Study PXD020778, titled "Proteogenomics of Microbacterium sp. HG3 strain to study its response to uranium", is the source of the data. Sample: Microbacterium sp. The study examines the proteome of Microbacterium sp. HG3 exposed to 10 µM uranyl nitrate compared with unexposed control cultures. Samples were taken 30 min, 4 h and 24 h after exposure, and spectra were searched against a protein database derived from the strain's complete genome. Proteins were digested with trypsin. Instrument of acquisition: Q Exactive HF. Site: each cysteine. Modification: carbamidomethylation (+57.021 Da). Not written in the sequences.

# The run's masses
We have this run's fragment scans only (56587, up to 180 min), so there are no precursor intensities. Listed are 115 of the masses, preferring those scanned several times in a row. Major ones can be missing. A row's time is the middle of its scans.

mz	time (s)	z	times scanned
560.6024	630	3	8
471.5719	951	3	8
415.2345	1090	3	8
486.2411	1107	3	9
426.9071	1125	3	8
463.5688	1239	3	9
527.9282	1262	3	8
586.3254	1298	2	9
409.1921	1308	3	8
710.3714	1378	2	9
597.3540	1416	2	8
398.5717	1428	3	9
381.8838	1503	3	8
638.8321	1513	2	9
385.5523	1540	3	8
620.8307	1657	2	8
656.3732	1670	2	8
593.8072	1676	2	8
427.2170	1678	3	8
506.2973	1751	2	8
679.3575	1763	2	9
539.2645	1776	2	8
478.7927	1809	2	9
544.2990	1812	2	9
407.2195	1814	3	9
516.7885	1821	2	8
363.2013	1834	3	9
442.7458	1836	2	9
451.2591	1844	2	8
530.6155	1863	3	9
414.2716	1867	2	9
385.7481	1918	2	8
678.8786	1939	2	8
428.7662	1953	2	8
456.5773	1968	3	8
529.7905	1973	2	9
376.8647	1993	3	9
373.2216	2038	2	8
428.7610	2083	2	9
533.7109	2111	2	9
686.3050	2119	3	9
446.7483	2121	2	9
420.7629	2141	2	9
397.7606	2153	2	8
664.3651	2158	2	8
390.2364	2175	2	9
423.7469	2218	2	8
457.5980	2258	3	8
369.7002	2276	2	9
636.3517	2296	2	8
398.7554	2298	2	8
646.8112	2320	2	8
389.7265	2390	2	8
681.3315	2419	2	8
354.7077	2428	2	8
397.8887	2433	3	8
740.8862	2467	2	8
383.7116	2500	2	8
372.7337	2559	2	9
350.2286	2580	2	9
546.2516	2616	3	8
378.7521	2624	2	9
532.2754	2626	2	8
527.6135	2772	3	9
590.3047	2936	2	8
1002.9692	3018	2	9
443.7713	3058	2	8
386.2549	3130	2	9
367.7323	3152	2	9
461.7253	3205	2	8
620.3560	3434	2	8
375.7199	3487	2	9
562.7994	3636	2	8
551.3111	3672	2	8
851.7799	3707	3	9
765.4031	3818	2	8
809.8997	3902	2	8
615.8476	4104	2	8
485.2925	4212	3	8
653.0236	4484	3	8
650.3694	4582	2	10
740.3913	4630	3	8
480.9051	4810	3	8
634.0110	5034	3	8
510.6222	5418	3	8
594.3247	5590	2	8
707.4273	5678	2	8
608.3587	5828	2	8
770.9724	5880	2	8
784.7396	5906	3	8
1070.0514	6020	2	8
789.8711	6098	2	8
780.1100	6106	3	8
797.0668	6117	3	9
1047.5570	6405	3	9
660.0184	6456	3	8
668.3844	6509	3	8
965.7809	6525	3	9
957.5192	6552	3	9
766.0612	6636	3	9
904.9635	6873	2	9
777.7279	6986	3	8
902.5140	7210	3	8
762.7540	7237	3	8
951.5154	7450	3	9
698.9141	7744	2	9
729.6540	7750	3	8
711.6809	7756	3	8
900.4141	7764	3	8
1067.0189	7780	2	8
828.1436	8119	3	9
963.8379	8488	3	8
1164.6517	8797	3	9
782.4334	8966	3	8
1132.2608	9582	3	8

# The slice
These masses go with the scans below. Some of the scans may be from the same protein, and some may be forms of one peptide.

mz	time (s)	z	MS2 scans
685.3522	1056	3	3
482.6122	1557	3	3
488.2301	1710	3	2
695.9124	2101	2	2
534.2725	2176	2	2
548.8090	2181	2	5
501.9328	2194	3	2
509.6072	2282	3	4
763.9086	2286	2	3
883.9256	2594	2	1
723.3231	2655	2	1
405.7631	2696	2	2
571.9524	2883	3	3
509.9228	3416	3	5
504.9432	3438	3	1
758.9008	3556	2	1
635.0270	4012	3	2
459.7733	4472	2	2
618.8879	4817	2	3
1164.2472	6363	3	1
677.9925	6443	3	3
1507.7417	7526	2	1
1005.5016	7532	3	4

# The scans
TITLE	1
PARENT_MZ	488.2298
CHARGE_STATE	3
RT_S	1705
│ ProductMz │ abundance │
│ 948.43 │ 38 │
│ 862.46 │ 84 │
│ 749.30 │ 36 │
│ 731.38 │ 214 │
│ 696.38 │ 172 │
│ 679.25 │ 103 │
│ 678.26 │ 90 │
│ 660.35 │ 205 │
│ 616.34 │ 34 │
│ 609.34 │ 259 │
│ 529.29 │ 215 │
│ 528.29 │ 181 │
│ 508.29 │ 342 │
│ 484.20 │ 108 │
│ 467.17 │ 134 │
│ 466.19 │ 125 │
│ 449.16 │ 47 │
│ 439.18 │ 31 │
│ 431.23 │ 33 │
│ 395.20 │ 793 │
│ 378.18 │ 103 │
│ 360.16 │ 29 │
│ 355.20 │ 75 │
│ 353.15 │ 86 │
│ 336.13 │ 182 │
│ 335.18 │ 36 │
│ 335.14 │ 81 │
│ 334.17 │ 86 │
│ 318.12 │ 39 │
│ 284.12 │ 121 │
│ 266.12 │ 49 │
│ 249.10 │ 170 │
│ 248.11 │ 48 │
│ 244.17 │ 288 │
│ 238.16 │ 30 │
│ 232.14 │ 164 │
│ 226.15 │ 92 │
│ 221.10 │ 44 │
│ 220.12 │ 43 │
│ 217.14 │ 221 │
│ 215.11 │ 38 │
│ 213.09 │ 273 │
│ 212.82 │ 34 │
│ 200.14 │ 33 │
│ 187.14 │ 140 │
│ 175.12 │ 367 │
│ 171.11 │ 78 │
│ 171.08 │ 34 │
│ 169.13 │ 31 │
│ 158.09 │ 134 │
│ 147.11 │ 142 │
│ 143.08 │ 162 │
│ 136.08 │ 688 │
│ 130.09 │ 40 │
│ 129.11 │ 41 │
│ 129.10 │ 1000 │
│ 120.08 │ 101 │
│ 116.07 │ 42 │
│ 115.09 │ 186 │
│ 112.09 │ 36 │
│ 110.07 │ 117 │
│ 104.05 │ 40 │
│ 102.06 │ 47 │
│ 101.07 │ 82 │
Candidate peptides: {"QHSMPDASTIYGR": 0.99}
Peak labels:
175.12,y1
232.14,y2
395.20,y3
508.29,y4
609.34,y5
696.38,y6
266.12,b2
353.15,b3
484.20,b4
158.09,y1-NH3
215.11,y2-NH3
378.18,y3-NH3
248.11,b2-H2O
249.10,b2-NH3
335.14,b3-H2O
336.13,b3-NH3
466.19,b4-H2O
467.17,b4-NH3
678.26,b6-H2O
679.25,b6-NH3
749.30,b7-H2O
101.07,a1
213.09,PD internal
284.12,PDA internal
334.17,IYG internal
104.05,imm. M
110.07,imm. H
112.09,imm. R-NH3
129.11,imm. R
136.08,imm. Y

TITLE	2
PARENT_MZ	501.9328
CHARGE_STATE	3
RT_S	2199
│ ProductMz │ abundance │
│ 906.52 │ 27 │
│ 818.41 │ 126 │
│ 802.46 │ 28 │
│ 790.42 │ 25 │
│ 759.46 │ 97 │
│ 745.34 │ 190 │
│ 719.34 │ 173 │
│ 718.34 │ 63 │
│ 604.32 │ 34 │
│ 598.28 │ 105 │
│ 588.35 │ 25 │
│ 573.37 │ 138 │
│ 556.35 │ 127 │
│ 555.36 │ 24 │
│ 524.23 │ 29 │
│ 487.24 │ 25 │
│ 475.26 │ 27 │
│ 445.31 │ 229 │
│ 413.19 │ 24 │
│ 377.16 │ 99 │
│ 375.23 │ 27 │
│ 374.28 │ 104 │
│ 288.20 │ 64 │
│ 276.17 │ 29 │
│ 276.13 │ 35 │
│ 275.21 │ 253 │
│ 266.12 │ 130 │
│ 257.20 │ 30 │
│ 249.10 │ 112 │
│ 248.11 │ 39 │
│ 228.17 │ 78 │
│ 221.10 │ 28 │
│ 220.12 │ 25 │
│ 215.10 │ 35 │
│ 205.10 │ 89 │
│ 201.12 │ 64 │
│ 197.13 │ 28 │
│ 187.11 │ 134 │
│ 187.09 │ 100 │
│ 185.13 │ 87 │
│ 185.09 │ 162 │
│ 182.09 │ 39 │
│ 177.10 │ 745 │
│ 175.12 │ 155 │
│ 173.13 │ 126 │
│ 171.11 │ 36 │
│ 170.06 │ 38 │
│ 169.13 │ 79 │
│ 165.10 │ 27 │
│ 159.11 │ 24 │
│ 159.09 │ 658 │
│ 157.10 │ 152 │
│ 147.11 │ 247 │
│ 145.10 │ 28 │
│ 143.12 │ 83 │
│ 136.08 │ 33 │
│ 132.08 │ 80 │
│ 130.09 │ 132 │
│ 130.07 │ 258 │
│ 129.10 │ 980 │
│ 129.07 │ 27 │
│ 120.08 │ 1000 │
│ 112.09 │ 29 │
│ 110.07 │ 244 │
Candidate peptides: {"GFQHQFWQAVKK": 0.99}
Peak labels:
147.11,y1
275.21,y2
374.28,y3
445.31,y4
573.37,y5
759.46,y6
906.52,y7
205.10,b2
598.28,b5
745.34,b6
129.10,y1-H2O
130.09,y1-NH3
257.20,y2-H2O
556.35,y5-NH3
187.09,b2-H2O
177.10,a2
143.12,AV-CO internal
171.11,AV internal
228.17,VK internal
266.12,QH internal
276.13,FQ internal
413.19,FQH internal
110.07,imm. H
120.08,imm. F
159.09,imm. W

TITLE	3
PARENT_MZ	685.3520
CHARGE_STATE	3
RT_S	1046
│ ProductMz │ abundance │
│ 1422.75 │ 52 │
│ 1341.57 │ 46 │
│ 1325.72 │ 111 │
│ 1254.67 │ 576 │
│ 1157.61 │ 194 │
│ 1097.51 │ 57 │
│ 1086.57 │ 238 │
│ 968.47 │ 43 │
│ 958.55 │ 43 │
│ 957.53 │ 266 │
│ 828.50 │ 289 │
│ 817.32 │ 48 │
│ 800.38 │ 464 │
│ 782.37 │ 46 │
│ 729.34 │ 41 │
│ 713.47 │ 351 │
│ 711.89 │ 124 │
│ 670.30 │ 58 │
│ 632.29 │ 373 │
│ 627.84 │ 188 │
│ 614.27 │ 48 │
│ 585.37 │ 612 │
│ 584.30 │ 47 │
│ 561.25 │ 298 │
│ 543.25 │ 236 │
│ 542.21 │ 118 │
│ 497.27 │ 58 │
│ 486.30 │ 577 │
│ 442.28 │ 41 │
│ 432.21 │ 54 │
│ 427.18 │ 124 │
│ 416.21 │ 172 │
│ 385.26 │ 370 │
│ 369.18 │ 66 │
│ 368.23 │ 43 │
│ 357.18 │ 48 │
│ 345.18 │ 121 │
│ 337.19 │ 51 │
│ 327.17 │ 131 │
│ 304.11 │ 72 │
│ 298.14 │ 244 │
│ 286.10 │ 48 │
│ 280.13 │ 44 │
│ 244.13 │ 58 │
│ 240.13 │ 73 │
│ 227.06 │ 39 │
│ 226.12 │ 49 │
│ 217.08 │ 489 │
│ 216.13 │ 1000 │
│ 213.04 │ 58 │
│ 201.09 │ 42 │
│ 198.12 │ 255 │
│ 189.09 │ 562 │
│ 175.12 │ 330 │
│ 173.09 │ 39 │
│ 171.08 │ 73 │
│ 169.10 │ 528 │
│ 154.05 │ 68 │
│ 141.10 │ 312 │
Candidate peptides: {"SESKEAPAPAEEDKVTPLR": 0.99}
Peak labels:
175.12,y1
385.26,y3
486.30,y4
585.37,y5
713.47,y6
828.50,y7
957.53,y8
1086.57,y9
1157.61,y10
1254.67,y11
627.84,y11(2+)
1325.72,y12
1422.75,y13
711.89,y13(2+)
217.08,b2
304.11,b3
432.21,b4
561.25,b5
632.29,b6
729.34,b7
800.38,b8
968.47,b10
1097.51,b11
1341.57,b13
368.23,y3-NH3
286.10,b3-H2O
543.25,b5-H2O
614.27,b6-H2O
782.37,b8-H2O
189.09,a2
141.10,AP-CO internal
169.10,AP internal
173.09,EA-CO internal
198.12,SK-H2O internal
201.09,EA internal
216.13,SK internal
240.13,APA internal
244.13,DK internal
280.13,EAP-H2O internal
298.14,EAP internal
327.17,ESK-H2O internal
337.19,APAP internal
345.18,ESK internal
369.18,EAPA internal
416.21,SKEA internal
427.18,PAEE internal
542.21,PAEED internal

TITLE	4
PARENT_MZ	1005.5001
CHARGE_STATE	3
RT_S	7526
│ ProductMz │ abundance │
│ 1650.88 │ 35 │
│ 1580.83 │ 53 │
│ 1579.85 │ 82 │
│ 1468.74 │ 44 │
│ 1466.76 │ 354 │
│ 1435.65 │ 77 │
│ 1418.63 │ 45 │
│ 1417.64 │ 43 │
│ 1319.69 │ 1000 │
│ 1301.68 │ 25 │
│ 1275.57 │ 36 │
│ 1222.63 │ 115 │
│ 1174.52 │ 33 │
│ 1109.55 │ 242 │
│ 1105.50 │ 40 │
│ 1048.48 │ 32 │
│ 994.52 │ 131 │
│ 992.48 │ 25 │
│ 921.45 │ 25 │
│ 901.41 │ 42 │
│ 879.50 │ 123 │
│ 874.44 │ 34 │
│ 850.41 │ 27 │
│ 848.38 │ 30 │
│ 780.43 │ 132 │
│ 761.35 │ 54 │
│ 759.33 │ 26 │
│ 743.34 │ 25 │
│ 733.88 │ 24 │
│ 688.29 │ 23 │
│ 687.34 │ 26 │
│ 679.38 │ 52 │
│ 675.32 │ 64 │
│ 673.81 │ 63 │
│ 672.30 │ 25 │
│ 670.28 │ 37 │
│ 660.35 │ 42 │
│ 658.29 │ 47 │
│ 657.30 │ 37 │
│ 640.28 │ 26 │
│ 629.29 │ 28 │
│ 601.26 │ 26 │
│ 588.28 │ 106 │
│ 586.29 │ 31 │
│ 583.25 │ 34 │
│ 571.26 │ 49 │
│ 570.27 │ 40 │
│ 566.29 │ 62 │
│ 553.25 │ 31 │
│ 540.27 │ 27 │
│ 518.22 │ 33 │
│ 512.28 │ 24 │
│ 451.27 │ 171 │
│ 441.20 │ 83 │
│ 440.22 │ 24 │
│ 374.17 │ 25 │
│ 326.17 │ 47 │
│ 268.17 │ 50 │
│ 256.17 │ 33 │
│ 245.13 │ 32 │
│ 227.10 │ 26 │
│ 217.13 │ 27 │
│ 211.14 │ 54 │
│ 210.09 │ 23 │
Candidate peptides: {"ATIGNMSPEFGSTAAIFPIDDVTLDYLR": 0.99}
Peak labels:
451.27,y3
566.29,y4
679.38,y5
780.43,y6
879.50,y7
994.52,y8
1109.55,y9
1222.63,y10
1319.69,y11
660.35,y11(2+)
1466.76,y12
733.88,y12(2+)
1579.85,y13
1650.88,y14
588.28,b6
675.32,b7
901.41,b9
1048.48,b10
1105.50,b11
1435.65,b15
1301.68,y11-H2O
268.17,b3-H2O
440.22,b5-NH3
570.27,b6-H2O
571.26,b6-NH3
657.30,b7-H2O
658.29,b7-NH3
1174.52,b12-H2O
1275.57,b13-H2O
1417.64,b15-H2O
1418.63,b15-NH3
211.14,PI internal
217.13,FP-CO internal
227.10,PE internal
245.13,FP internal
256.17,AAI internal
326.17,PID internal
374.17,PEF internal
441.20,PIDD internal
518.22,PEFGS internal
540.27,PIDDV internal

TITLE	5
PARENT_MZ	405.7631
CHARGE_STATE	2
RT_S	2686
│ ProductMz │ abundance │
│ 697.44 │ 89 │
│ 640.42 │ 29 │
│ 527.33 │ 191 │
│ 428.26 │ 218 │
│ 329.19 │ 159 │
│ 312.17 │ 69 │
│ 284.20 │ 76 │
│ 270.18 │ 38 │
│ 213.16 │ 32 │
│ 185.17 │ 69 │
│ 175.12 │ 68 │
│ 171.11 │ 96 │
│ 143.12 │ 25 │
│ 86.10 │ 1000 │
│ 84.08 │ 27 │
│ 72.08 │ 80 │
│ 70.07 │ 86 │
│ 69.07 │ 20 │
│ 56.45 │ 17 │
Candidate peptides: {"IGLVVPGR": 0.99}
Peak labels:
175.12,y1
329.19,y3
428.26,y4
527.33,y5
640.42,y6
697.44,y7
171.11,b2
284.20,b3
312.17,y3-NH3
143.12,a2
185.17,LV-CO internal
213.16,LV internal
270.18,GLV internal
70.07,imm. P
72.08,imm. V
86.10,imm. L/I

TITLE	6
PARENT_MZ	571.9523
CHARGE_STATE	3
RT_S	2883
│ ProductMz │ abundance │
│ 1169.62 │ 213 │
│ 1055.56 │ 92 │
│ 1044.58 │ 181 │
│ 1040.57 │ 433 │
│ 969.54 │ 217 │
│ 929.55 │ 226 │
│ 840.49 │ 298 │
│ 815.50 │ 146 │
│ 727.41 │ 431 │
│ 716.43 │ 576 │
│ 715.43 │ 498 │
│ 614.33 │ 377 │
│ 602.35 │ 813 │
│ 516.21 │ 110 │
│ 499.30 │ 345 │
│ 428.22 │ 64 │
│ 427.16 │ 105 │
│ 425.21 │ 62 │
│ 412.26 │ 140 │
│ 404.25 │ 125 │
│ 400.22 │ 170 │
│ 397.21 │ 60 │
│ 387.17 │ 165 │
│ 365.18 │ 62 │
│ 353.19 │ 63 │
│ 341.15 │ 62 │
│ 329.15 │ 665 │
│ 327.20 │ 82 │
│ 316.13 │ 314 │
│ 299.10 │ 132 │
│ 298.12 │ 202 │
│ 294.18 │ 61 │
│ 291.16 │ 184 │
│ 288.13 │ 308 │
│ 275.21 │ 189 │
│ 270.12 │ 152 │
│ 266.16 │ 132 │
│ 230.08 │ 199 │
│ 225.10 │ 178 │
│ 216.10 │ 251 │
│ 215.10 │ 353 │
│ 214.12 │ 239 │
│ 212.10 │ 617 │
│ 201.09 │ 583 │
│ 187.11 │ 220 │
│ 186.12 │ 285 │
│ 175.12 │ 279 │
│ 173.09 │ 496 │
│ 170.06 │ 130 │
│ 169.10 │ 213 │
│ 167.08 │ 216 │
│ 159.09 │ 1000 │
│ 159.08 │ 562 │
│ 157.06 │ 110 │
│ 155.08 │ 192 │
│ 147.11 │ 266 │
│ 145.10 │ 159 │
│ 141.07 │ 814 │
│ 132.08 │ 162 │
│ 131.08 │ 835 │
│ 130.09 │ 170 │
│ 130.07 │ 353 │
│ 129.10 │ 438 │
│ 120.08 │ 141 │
Candidate peptides: {"GTAEWEAELLDSHKK": 0.99}
Peak labels:
147.11,y1
275.21,y2
412.26,y3
499.30,y4
614.33,y5
727.41,y6
840.49,y7
969.54,y8
1040.57,y9
1169.62,y10
159.08,b2
129.10,y1-H2O
130.09,y1-NH3
141.07,b2-H2O
212.10,b3-H2O
341.15,b4-H2O
131.08,a2
353.19,SHK internal
387.17,AEW internal
516.21,AEWE internal
159.09,imm. W
Likely co-fragmented peptide: VDNVLPTIGSK (2+), giving b2 215.10, y3 291.16, b3 329.15, y4 404.25, b4 428.22, y6 602.35, y7 715.43

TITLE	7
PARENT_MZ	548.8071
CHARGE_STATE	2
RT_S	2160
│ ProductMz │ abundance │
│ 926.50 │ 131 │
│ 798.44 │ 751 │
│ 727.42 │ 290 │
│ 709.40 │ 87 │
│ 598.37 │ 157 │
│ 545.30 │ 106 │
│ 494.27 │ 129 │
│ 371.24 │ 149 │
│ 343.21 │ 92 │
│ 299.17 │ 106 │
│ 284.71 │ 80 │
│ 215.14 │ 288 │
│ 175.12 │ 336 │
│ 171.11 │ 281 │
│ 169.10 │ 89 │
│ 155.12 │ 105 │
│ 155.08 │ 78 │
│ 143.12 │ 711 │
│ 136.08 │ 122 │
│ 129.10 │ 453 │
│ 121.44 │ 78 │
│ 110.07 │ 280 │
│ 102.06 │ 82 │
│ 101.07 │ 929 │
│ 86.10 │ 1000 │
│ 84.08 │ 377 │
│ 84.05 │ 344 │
Candidate peptides: {"GLQAENIRPV": 0.99}
Peak labels:
215.14,y2
371.24,y3
598.37,y5
727.42,y6
798.44,y7
926.50,y8
171.11,b2
299.17,b3
709.40,y6-H2O
143.12,a2
84.05,imm. E-H2O
86.10,imm. L/I
101.07,imm. Q
102.06,imm. E

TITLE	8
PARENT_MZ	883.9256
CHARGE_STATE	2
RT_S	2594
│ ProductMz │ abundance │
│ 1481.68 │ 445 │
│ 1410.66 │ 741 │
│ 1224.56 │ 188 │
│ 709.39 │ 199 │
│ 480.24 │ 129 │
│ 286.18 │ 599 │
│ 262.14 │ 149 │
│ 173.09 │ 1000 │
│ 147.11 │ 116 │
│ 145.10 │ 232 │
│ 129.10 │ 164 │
Candidate peptides: {"TALAGEDDDAVKTAFDK": 0.75, "TALAGDDDEAVKTAFDK": 0.20}
Peak labels (top candidate):
147.11,y1
262.14,y2
480.24,y4
709.39,y6
1224.56,y11
1410.66,y13
1481.68,y14
173.09,b2
286.18,b3
129.10,y1-H2O
145.10,a2

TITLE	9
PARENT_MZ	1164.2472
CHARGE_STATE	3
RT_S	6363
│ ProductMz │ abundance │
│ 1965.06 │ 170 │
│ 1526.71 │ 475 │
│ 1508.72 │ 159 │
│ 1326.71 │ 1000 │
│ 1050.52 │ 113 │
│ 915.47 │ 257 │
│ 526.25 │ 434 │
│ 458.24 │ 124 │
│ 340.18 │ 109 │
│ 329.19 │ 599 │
Candidate peptides: {"VHAEGEAGLADEFTVPLEADLPSQVSLSGLEPGR": 0.60}
Peak labels:
329.19,y3
458.24,y4
915.47,y9
1326.71,y13
1965.06,y19
1526.71,b15
1508.72,b15-H2O
340.18,PLE internal
526.25,PLEAD internal

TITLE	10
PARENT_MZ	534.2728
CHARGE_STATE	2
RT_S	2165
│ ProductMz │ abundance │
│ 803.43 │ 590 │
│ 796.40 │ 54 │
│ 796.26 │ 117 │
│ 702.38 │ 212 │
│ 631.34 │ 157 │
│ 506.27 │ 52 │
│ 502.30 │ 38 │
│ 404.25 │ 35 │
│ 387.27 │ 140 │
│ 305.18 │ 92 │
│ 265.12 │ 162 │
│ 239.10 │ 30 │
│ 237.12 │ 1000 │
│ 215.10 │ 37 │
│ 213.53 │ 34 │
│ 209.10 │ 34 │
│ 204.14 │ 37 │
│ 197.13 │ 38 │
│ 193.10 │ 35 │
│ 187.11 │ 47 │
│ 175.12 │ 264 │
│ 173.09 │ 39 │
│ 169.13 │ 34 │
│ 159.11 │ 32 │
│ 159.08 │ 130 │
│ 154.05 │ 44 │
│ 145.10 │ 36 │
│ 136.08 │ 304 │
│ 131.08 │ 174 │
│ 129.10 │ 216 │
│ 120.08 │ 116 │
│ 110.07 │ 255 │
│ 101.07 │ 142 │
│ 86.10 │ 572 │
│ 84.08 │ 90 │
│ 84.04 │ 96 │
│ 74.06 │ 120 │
Candidate peptides: {"TYTAEDVIR": 0.99}
Peak labels:
175.12,y1
387.27,y3
502.30,y4
631.34,y5
702.38,y6
803.43,y7
265.12,b2
74.06,a1
237.12,a2
145.10,TA-CO internal
173.09,TA internal
187.11,DV-CO internal
215.10,DV internal
84.04,imm. E-H2O
86.10,imm. L/I
136.08,imm. Y

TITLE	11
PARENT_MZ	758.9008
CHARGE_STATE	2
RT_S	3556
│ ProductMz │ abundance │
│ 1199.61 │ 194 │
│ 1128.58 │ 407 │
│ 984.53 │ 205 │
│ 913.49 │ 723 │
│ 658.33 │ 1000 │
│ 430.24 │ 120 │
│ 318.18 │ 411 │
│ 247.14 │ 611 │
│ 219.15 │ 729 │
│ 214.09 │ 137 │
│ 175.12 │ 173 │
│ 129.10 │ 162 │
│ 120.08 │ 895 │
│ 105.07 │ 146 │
Candidate peptides: {"VFAAGSAGVVPMPTGR": 0.99}
Peak labels:
175.12,y1
430.24,y4
658.33,y6
913.49,y9
984.53,y10
1128.58,y12
1199.61,y13
247.14,b2
318.18,b3
219.15,a2
120.08,imm. F

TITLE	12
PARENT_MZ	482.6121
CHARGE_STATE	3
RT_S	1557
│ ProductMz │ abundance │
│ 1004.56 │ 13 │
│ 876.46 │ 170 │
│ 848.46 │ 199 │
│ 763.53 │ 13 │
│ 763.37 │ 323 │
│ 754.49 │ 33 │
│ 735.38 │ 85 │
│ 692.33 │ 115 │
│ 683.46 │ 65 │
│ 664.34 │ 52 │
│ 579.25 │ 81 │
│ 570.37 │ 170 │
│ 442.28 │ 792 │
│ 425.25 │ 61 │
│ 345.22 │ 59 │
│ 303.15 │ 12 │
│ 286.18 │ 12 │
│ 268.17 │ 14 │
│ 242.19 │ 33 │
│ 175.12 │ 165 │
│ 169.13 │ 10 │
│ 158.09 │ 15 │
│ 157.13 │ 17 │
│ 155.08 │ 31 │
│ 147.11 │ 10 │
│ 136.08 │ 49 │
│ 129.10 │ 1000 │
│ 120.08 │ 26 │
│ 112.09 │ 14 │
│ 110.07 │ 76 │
Candidate peptides: {"YRDSGLAIKPGLR": 0.99}
Peak labels:
175.12,y1
345.22,y3
442.28,y4
570.37,y5
683.46,y6
754.49,y7
579.25,b5
692.33,b6
763.37,b7
876.46,b8
158.09,y1-NH3
425.25,y4-NH3
303.15,b2-NH3
664.34,a6
735.38,a7
848.46,a8
155.08,PG internal
242.19,IK internal
268.17,PGL internal
112.09,imm. R-NH3
136.08,imm. Y

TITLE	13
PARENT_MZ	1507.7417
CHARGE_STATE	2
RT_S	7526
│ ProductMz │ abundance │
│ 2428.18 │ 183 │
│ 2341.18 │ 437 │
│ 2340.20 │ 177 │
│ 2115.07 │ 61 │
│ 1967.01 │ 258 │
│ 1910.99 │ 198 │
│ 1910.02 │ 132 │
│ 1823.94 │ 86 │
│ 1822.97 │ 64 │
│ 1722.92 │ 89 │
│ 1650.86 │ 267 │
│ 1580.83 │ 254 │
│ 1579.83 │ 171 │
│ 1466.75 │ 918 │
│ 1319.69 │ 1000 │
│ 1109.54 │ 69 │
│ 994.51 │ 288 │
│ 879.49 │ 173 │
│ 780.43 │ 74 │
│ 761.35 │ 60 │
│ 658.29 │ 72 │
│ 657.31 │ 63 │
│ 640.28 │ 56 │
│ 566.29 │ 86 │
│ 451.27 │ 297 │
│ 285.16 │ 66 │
The same neutral mass as scan 4, in a different charge state and at about the same time. Shared peaks include that scan's y6, y7, y8, y9, y11, y12, y13 and y14.
Candidate peptides: {"ATIGNMSPEFGSTAAIFPIDDVTLDYLR": 0.99}
Peak labels:
451.27,y3
566.29,y4
780.43,y6
879.49,y7
994.51,y8
1109.54,y9
1319.69,y11
1466.75,y12
1579.83,y13
1650.86,y14
1822.97,y16
1910.02,y17
1967.01,y18
2340.20,y21
657.31,b7-H2O
658.29,b7-NH3
285.16,IGN internal
1580.83,y13 isotope

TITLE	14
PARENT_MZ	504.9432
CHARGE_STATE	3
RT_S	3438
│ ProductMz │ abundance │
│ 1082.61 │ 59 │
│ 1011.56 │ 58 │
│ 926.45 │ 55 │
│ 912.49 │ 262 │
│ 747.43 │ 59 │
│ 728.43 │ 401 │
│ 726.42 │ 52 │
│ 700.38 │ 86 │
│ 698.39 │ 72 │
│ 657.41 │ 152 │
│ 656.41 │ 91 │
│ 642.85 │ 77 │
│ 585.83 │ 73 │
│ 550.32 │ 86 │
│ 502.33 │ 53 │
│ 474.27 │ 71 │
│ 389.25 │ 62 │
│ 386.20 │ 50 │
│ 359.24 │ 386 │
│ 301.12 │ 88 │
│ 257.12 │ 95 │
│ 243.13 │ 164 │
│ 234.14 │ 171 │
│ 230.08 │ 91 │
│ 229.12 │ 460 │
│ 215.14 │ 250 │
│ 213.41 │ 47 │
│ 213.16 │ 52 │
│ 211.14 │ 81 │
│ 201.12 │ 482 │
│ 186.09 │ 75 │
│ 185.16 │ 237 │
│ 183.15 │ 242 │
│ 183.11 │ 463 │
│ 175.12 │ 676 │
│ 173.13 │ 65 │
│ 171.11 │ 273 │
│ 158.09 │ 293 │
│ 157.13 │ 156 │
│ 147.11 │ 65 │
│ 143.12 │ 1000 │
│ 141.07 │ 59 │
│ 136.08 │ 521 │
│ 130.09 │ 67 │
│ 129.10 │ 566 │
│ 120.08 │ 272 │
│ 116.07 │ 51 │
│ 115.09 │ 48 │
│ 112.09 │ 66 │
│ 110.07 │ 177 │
Candidate peptides: {"LDNAAVGELRDLAR": 0.99}
Peak labels:
175.12,y1
359.24,y3
474.27,y4
550.32,y10(2+)
585.83,y11(2+)
642.85,y12(2+)
700.38,y13(2+)
229.12,b2
158.09,y1-NH3
726.42,y6-NH3
912.49,y8-NH3
1011.56,y9-NH3
1082.61,y10-NH3
201.12,a2
257.12,NAA internal
301.12,DNA internal
112.09,imm. R-NH3

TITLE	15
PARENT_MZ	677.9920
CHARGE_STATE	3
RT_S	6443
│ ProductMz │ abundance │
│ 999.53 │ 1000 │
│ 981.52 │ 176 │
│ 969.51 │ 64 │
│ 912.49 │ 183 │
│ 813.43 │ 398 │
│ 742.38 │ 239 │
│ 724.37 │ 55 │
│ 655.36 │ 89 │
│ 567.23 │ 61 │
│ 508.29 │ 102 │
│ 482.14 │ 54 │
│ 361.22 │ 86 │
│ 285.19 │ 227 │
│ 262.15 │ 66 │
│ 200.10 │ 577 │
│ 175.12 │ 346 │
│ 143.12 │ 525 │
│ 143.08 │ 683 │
Candidate peptides: no reliable match

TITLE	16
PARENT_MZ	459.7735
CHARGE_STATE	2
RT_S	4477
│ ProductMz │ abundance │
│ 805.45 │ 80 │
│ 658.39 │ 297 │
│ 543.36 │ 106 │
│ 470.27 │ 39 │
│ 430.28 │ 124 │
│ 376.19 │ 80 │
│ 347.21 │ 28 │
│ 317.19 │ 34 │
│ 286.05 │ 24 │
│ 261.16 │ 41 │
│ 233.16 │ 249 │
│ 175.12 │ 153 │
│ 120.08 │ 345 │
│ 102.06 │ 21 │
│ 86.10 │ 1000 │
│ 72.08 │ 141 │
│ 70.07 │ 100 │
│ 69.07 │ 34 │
Candidate peptides: {"IFDLLAAR": 0.50, "IFDILAAR": 0.50}
Peak labels (top candidate):
175.12,y1
317.19,y3
430.28,y4
543.36,y5
658.39,y6
805.45,y7
261.16,b2
376.19,b3
233.16,a2
86.10,imm. L/I
120.08,imm. F

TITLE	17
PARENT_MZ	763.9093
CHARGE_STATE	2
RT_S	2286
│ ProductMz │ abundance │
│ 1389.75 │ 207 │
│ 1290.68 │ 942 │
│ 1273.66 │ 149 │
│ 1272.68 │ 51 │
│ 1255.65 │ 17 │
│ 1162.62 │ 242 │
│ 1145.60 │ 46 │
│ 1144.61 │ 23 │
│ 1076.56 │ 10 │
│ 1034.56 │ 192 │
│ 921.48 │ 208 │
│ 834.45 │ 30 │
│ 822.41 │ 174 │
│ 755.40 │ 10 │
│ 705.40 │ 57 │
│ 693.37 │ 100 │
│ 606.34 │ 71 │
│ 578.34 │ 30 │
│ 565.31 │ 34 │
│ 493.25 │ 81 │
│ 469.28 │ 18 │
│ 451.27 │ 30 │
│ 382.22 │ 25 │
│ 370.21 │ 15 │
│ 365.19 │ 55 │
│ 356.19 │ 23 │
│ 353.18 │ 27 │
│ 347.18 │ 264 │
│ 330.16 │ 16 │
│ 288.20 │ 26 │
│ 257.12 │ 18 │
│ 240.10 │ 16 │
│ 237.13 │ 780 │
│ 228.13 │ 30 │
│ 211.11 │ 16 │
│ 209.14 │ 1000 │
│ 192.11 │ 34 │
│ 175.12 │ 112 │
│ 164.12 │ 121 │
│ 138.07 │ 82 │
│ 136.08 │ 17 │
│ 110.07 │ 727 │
Candidate peptides: {"HVQQLVEQNYLR": 0.99}
Peak labels:
175.12,y1
288.20,y2
451.27,y3
565.31,y4
693.37,y5
822.41,y6
921.48,y7
1034.56,y8
1162.62,y9
1290.68,y10
1389.75,y11
237.13,b2
365.19,b3
493.25,b4
606.34,b5
705.40,b6
834.45,b7
1076.56,b9
1144.61,y9-H2O
1145.60,y9-NH3
1272.68,y10-H2O
1273.66,y10-NH3
347.18,b3-H2O
209.14,a2
578.34,a5
755.40,p-NH3(2+)
228.13,VQ internal
257.12,QQ internal
356.19,VQQ internal
370.21,QQL internal
469.28,VQQL internal
110.07,imm. H
136.08,imm. Y

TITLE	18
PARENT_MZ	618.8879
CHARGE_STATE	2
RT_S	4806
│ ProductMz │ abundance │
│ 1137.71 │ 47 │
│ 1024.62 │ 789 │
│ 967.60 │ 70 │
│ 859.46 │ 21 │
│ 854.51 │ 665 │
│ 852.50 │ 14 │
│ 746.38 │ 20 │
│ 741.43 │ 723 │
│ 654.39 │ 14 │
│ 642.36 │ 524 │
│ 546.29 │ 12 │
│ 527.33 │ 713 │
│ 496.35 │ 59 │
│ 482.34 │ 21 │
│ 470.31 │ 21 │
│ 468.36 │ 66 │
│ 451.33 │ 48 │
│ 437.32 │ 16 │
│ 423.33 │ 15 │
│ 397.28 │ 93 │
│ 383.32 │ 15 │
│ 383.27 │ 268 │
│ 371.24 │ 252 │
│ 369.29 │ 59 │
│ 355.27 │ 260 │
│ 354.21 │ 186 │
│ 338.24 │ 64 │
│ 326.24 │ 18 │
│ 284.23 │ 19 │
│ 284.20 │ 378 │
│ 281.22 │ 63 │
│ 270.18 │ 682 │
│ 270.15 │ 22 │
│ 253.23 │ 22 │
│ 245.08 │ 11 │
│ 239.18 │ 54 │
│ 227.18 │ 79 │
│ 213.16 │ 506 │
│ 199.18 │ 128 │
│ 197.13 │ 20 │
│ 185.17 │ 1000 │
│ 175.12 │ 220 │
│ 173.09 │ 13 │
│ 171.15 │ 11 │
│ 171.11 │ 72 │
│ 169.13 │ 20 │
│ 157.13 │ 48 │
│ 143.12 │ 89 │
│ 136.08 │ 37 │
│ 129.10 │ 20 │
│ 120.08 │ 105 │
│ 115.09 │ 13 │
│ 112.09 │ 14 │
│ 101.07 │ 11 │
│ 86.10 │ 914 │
Candidate peptides: {"VLGLLVDGVPVR": 0.99}
Peak labels:
175.12,y1
371.24,y3
470.31,y4
527.33,y5
642.36,y6
741.43,y7
854.51,y8
967.60,y9
1024.62,y10
1137.71,y11
213.16,b2
270.18,b3
383.27,b4
496.35,b5
354.21,y3-NH3
185.17,a2
355.27,a4
468.36,a5
143.12,LG-CO internal
169.13,VP-CO internal
171.11,LG internal
197.13,VP internal
199.18,LL-CO internal
227.18,LL internal
284.20,LGL internal
326.24,LLV internal
397.28,LGLL internal
86.10,imm. L/I
112.09,imm. R-NH3

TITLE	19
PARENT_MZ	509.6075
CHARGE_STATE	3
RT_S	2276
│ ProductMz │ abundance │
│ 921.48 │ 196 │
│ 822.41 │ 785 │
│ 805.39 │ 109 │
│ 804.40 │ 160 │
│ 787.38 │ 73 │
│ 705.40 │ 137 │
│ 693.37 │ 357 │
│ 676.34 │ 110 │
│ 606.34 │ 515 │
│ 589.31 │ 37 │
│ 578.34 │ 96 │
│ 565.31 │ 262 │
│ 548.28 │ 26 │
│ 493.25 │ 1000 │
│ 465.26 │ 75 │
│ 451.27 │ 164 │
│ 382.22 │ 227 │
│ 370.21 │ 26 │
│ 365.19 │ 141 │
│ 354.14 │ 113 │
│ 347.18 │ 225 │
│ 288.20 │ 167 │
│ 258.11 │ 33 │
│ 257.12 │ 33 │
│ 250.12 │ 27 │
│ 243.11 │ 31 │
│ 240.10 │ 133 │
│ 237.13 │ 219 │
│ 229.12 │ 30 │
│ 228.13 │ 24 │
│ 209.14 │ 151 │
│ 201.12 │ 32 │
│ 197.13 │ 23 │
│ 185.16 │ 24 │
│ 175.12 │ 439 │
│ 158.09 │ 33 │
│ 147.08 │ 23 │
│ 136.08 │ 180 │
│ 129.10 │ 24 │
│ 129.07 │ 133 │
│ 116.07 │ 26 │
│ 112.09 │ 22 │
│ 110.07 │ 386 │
The same neutral mass as scan 17, in a different charge state and at about the same time. Recurring here: that scan's b6, y1, y2, y3, y4, y5, y6 and y7.
Candidate peptides: {"HVQQLVEQNYLR": 0.99}
Peak labels:
175.12,y1
288.20,y2
451.27,y3
565.31,y4
693.37,y5
347.18,y5(2+)
822.41,y6
921.48,y7
237.13,b2
365.19,b3
493.25,b4
606.34,b5
705.40,b6
158.09,y1-NH3
548.28,y4-NH3
676.34,y5-NH3
804.40,y6-H2O
805.39,y6-NH3
589.31,b5-NH3
209.14,a2
465.26,a4
578.34,a5
201.12,VE-CO internal
228.13,VQ internal
229.12,VE internal
240.10,EQ-H2O internal
243.11,QN internal
257.12,QQ internal
258.11,EQ internal
370.21,QQL internal
110.07,imm. H
112.09,imm. R-NH3
136.08,imm. Y

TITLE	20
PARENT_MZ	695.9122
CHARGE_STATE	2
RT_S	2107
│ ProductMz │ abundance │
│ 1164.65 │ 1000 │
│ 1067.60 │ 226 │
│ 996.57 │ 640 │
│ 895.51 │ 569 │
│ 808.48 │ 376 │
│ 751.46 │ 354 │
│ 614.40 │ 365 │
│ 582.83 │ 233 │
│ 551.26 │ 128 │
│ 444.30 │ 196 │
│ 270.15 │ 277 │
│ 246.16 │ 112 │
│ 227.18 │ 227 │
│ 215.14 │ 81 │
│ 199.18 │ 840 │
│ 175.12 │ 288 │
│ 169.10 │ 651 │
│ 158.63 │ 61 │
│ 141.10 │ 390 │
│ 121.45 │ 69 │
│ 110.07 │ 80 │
Candidate peptides: {"LLPATSGHGIVVAR": 0.99}
Peak labels:
175.12,y1
246.16,y2
444.30,y4
614.40,y6
751.46,y7
808.48,y8
895.51,y9
996.57,y10
1067.60,y11
1164.65,y12
582.83,y12(2+)
227.18,b2
199.18,a2
141.10,PA-CO internal
169.10,PA internal
270.15,PAT internal
551.26,PATSGH internal
110.07,imm. H

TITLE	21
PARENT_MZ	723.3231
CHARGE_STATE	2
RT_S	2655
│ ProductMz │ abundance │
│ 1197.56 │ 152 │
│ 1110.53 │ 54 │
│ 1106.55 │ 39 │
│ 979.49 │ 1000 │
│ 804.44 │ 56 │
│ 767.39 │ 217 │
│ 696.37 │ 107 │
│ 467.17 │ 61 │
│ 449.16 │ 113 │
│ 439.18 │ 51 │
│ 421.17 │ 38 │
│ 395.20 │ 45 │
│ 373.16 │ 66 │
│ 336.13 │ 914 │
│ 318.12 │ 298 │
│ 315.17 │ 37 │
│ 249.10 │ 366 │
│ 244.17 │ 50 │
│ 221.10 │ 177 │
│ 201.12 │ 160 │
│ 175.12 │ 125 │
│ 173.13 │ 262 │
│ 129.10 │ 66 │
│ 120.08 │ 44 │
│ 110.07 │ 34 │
Relative to scan 1, this peptide measures about 17.04 Da lighter. Shared peaks include that scan's y1, y3 and y6. Moved by the same mass: that scan's b4 to 467.17.
Candidate peptides: {"(pyro)-QHSMPDASTIYGR": 0.90}
Peak labels:
175.12,y1
395.20,y3
696.37,y6
767.39,y7
979.49,y9
1110.53,y10
1197.56,y11
249.10,b2
336.13,b3
467.17,b4
318.12,b3-H2O
449.16,b4-H2O
221.10,a2
439.18,a4
110.07,imm. H

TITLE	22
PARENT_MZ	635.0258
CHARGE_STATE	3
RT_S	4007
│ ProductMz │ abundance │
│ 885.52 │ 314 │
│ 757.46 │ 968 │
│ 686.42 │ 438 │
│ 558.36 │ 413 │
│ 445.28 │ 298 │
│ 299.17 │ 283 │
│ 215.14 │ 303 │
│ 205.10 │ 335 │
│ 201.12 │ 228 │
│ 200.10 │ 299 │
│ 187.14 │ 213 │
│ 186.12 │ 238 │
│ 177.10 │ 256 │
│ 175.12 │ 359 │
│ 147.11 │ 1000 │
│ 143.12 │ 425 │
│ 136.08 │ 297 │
Candidate peptides: {"GKITIVGFDSGAAQINAIK": 0.90}
Peak labels:
147.11,y1
445.28,y4
558.36,y5
686.42,y6
757.46,y7
885.52,y9
186.12,b2
177.10,GF-CO internal
187.14,IT-CO internal
200.10,AQ internal
205.10,GF internal
215.14,IT internal
299.17,INA internal

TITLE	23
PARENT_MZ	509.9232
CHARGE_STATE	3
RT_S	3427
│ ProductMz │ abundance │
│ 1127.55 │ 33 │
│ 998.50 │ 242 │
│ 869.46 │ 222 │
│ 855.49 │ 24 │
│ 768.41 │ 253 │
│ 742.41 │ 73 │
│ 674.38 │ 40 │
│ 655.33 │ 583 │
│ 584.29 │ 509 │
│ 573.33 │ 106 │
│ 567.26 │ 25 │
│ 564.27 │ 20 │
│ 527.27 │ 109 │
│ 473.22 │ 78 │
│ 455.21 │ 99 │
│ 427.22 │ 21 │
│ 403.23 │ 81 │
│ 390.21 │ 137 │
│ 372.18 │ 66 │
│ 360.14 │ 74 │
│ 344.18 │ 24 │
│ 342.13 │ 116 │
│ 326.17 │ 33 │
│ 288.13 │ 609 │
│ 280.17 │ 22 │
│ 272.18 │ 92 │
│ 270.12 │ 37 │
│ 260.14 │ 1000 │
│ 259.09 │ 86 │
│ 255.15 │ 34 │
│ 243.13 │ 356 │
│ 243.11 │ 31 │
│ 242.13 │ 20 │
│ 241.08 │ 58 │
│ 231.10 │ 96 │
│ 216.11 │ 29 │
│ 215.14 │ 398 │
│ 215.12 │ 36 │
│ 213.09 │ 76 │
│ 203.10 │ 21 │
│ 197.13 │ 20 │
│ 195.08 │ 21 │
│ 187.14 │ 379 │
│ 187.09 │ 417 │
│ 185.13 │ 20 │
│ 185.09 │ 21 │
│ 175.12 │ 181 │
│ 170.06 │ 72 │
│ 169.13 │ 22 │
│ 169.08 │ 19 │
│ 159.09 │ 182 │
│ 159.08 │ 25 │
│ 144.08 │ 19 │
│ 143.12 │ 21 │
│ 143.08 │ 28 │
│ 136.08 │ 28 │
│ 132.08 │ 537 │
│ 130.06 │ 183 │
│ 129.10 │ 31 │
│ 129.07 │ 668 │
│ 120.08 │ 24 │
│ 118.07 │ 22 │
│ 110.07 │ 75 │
Candidate peptides: {"TWLEETLAGHTNR": 0.99}
Peak labels:
175.12,y1
390.21,y3
527.27,y4
584.29,y5
655.33,y6
768.41,y7
869.46,y8
998.50,y9
1127.55,y10
564.27,y10(2+)
288.13,b2
567.26,y5-NH3
270.12,b2-H2O
260.14,a2
129.07,AG internal
185.13,LA internal
203.10,ET-CO internal
213.09,ET-H2O internal
231.10,ET internal
241.08,EE-H2O internal
243.13,LE internal
259.09,EE internal
326.17,ETL-H2O internal
342.13,EET-H2O internal
344.18,ETL internal
360.14,EET internal
372.18,LEE internal
473.22,LEET internal
110.07,imm. H
159.09,imm. W
Likely co-fragmented peptide: TIIREELTGIVER (3+), giving b2 215.14, y3 403.23, y5 573.33, y6 674.38, b6 742.41, b7 855.49

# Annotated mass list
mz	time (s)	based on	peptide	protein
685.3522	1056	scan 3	SESKEAPAPAEEDKVTPLR	-
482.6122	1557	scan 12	YRDSGLAIKPGLR	-
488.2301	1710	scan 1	QHSMPDASTIYGR	-
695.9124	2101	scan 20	LLPATSGHGIVVAR	-
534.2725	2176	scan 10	TYTAEDVIR	-
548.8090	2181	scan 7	GLQAENIRPV	Cold-shock protein (A0ACD4B6E2)
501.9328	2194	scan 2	GFQHQFWQAVKK	ABC transporter substrate-binding protein (A0ACD4B5K0)
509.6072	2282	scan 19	HVQQLVEQNYLR	-
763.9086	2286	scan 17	HVQQLVEQNYLR	-
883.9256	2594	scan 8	TALAGEDDDAVKTAFDK (uncertain)	-
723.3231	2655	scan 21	(pyro)-QHSMPDASTIYGR	-
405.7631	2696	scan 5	IGLVVPGR	MerR family transcriptional regulator (A0AAD3X3X0)
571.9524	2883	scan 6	GTAEWEAELLDSHKK	-
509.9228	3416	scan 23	TWLEETLAGHTNR	-
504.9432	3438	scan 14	LDNAAVGELRDLAR	-
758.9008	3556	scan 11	VFAAGSAGVVPMPTGR	MerR family transcriptional regulator (A0AAD3X3X0)
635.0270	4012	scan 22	GKITIVGFDSGAAQINAIK	ABC transporter substrate-binding protein (A0ACD4B5K0)
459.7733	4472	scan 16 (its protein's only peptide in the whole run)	IFDLLAAR (I or L uncertain)	Helix-turn-helix domain-containing protein (A0ACD4B9Y9) (rests on one peptide)
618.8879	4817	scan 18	VLGLLVDGVPVR	-
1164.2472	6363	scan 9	VHAEGEAGLADEFTVPLEADLPSQVSLSGLEPGR (uncertain)	-
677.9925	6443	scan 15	no label	-
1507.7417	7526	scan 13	ATIGNMSPEFGSTAAIFPIDDVTLDYLR	-
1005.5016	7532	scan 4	ATIGNMSPEFGSTAAIFPIDDVTLDYLR	-

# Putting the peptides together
- Scans 2 and 22: 2 peptides of ABC transporter substrate-binding protein (NMQ05_16040, A0ACD4B5K0, Microbacterium maritypicum). These scans cover residues 52-63 and 255-273 of its 332 residues.
- Scans 5 and 11: 2 peptides of MerR family transcriptional regulator (F6W70_00850, A0AAD3X3X0, Microbacterium maritypicum). These scans cover residues 31-38 and 106-121 of its 138 residues.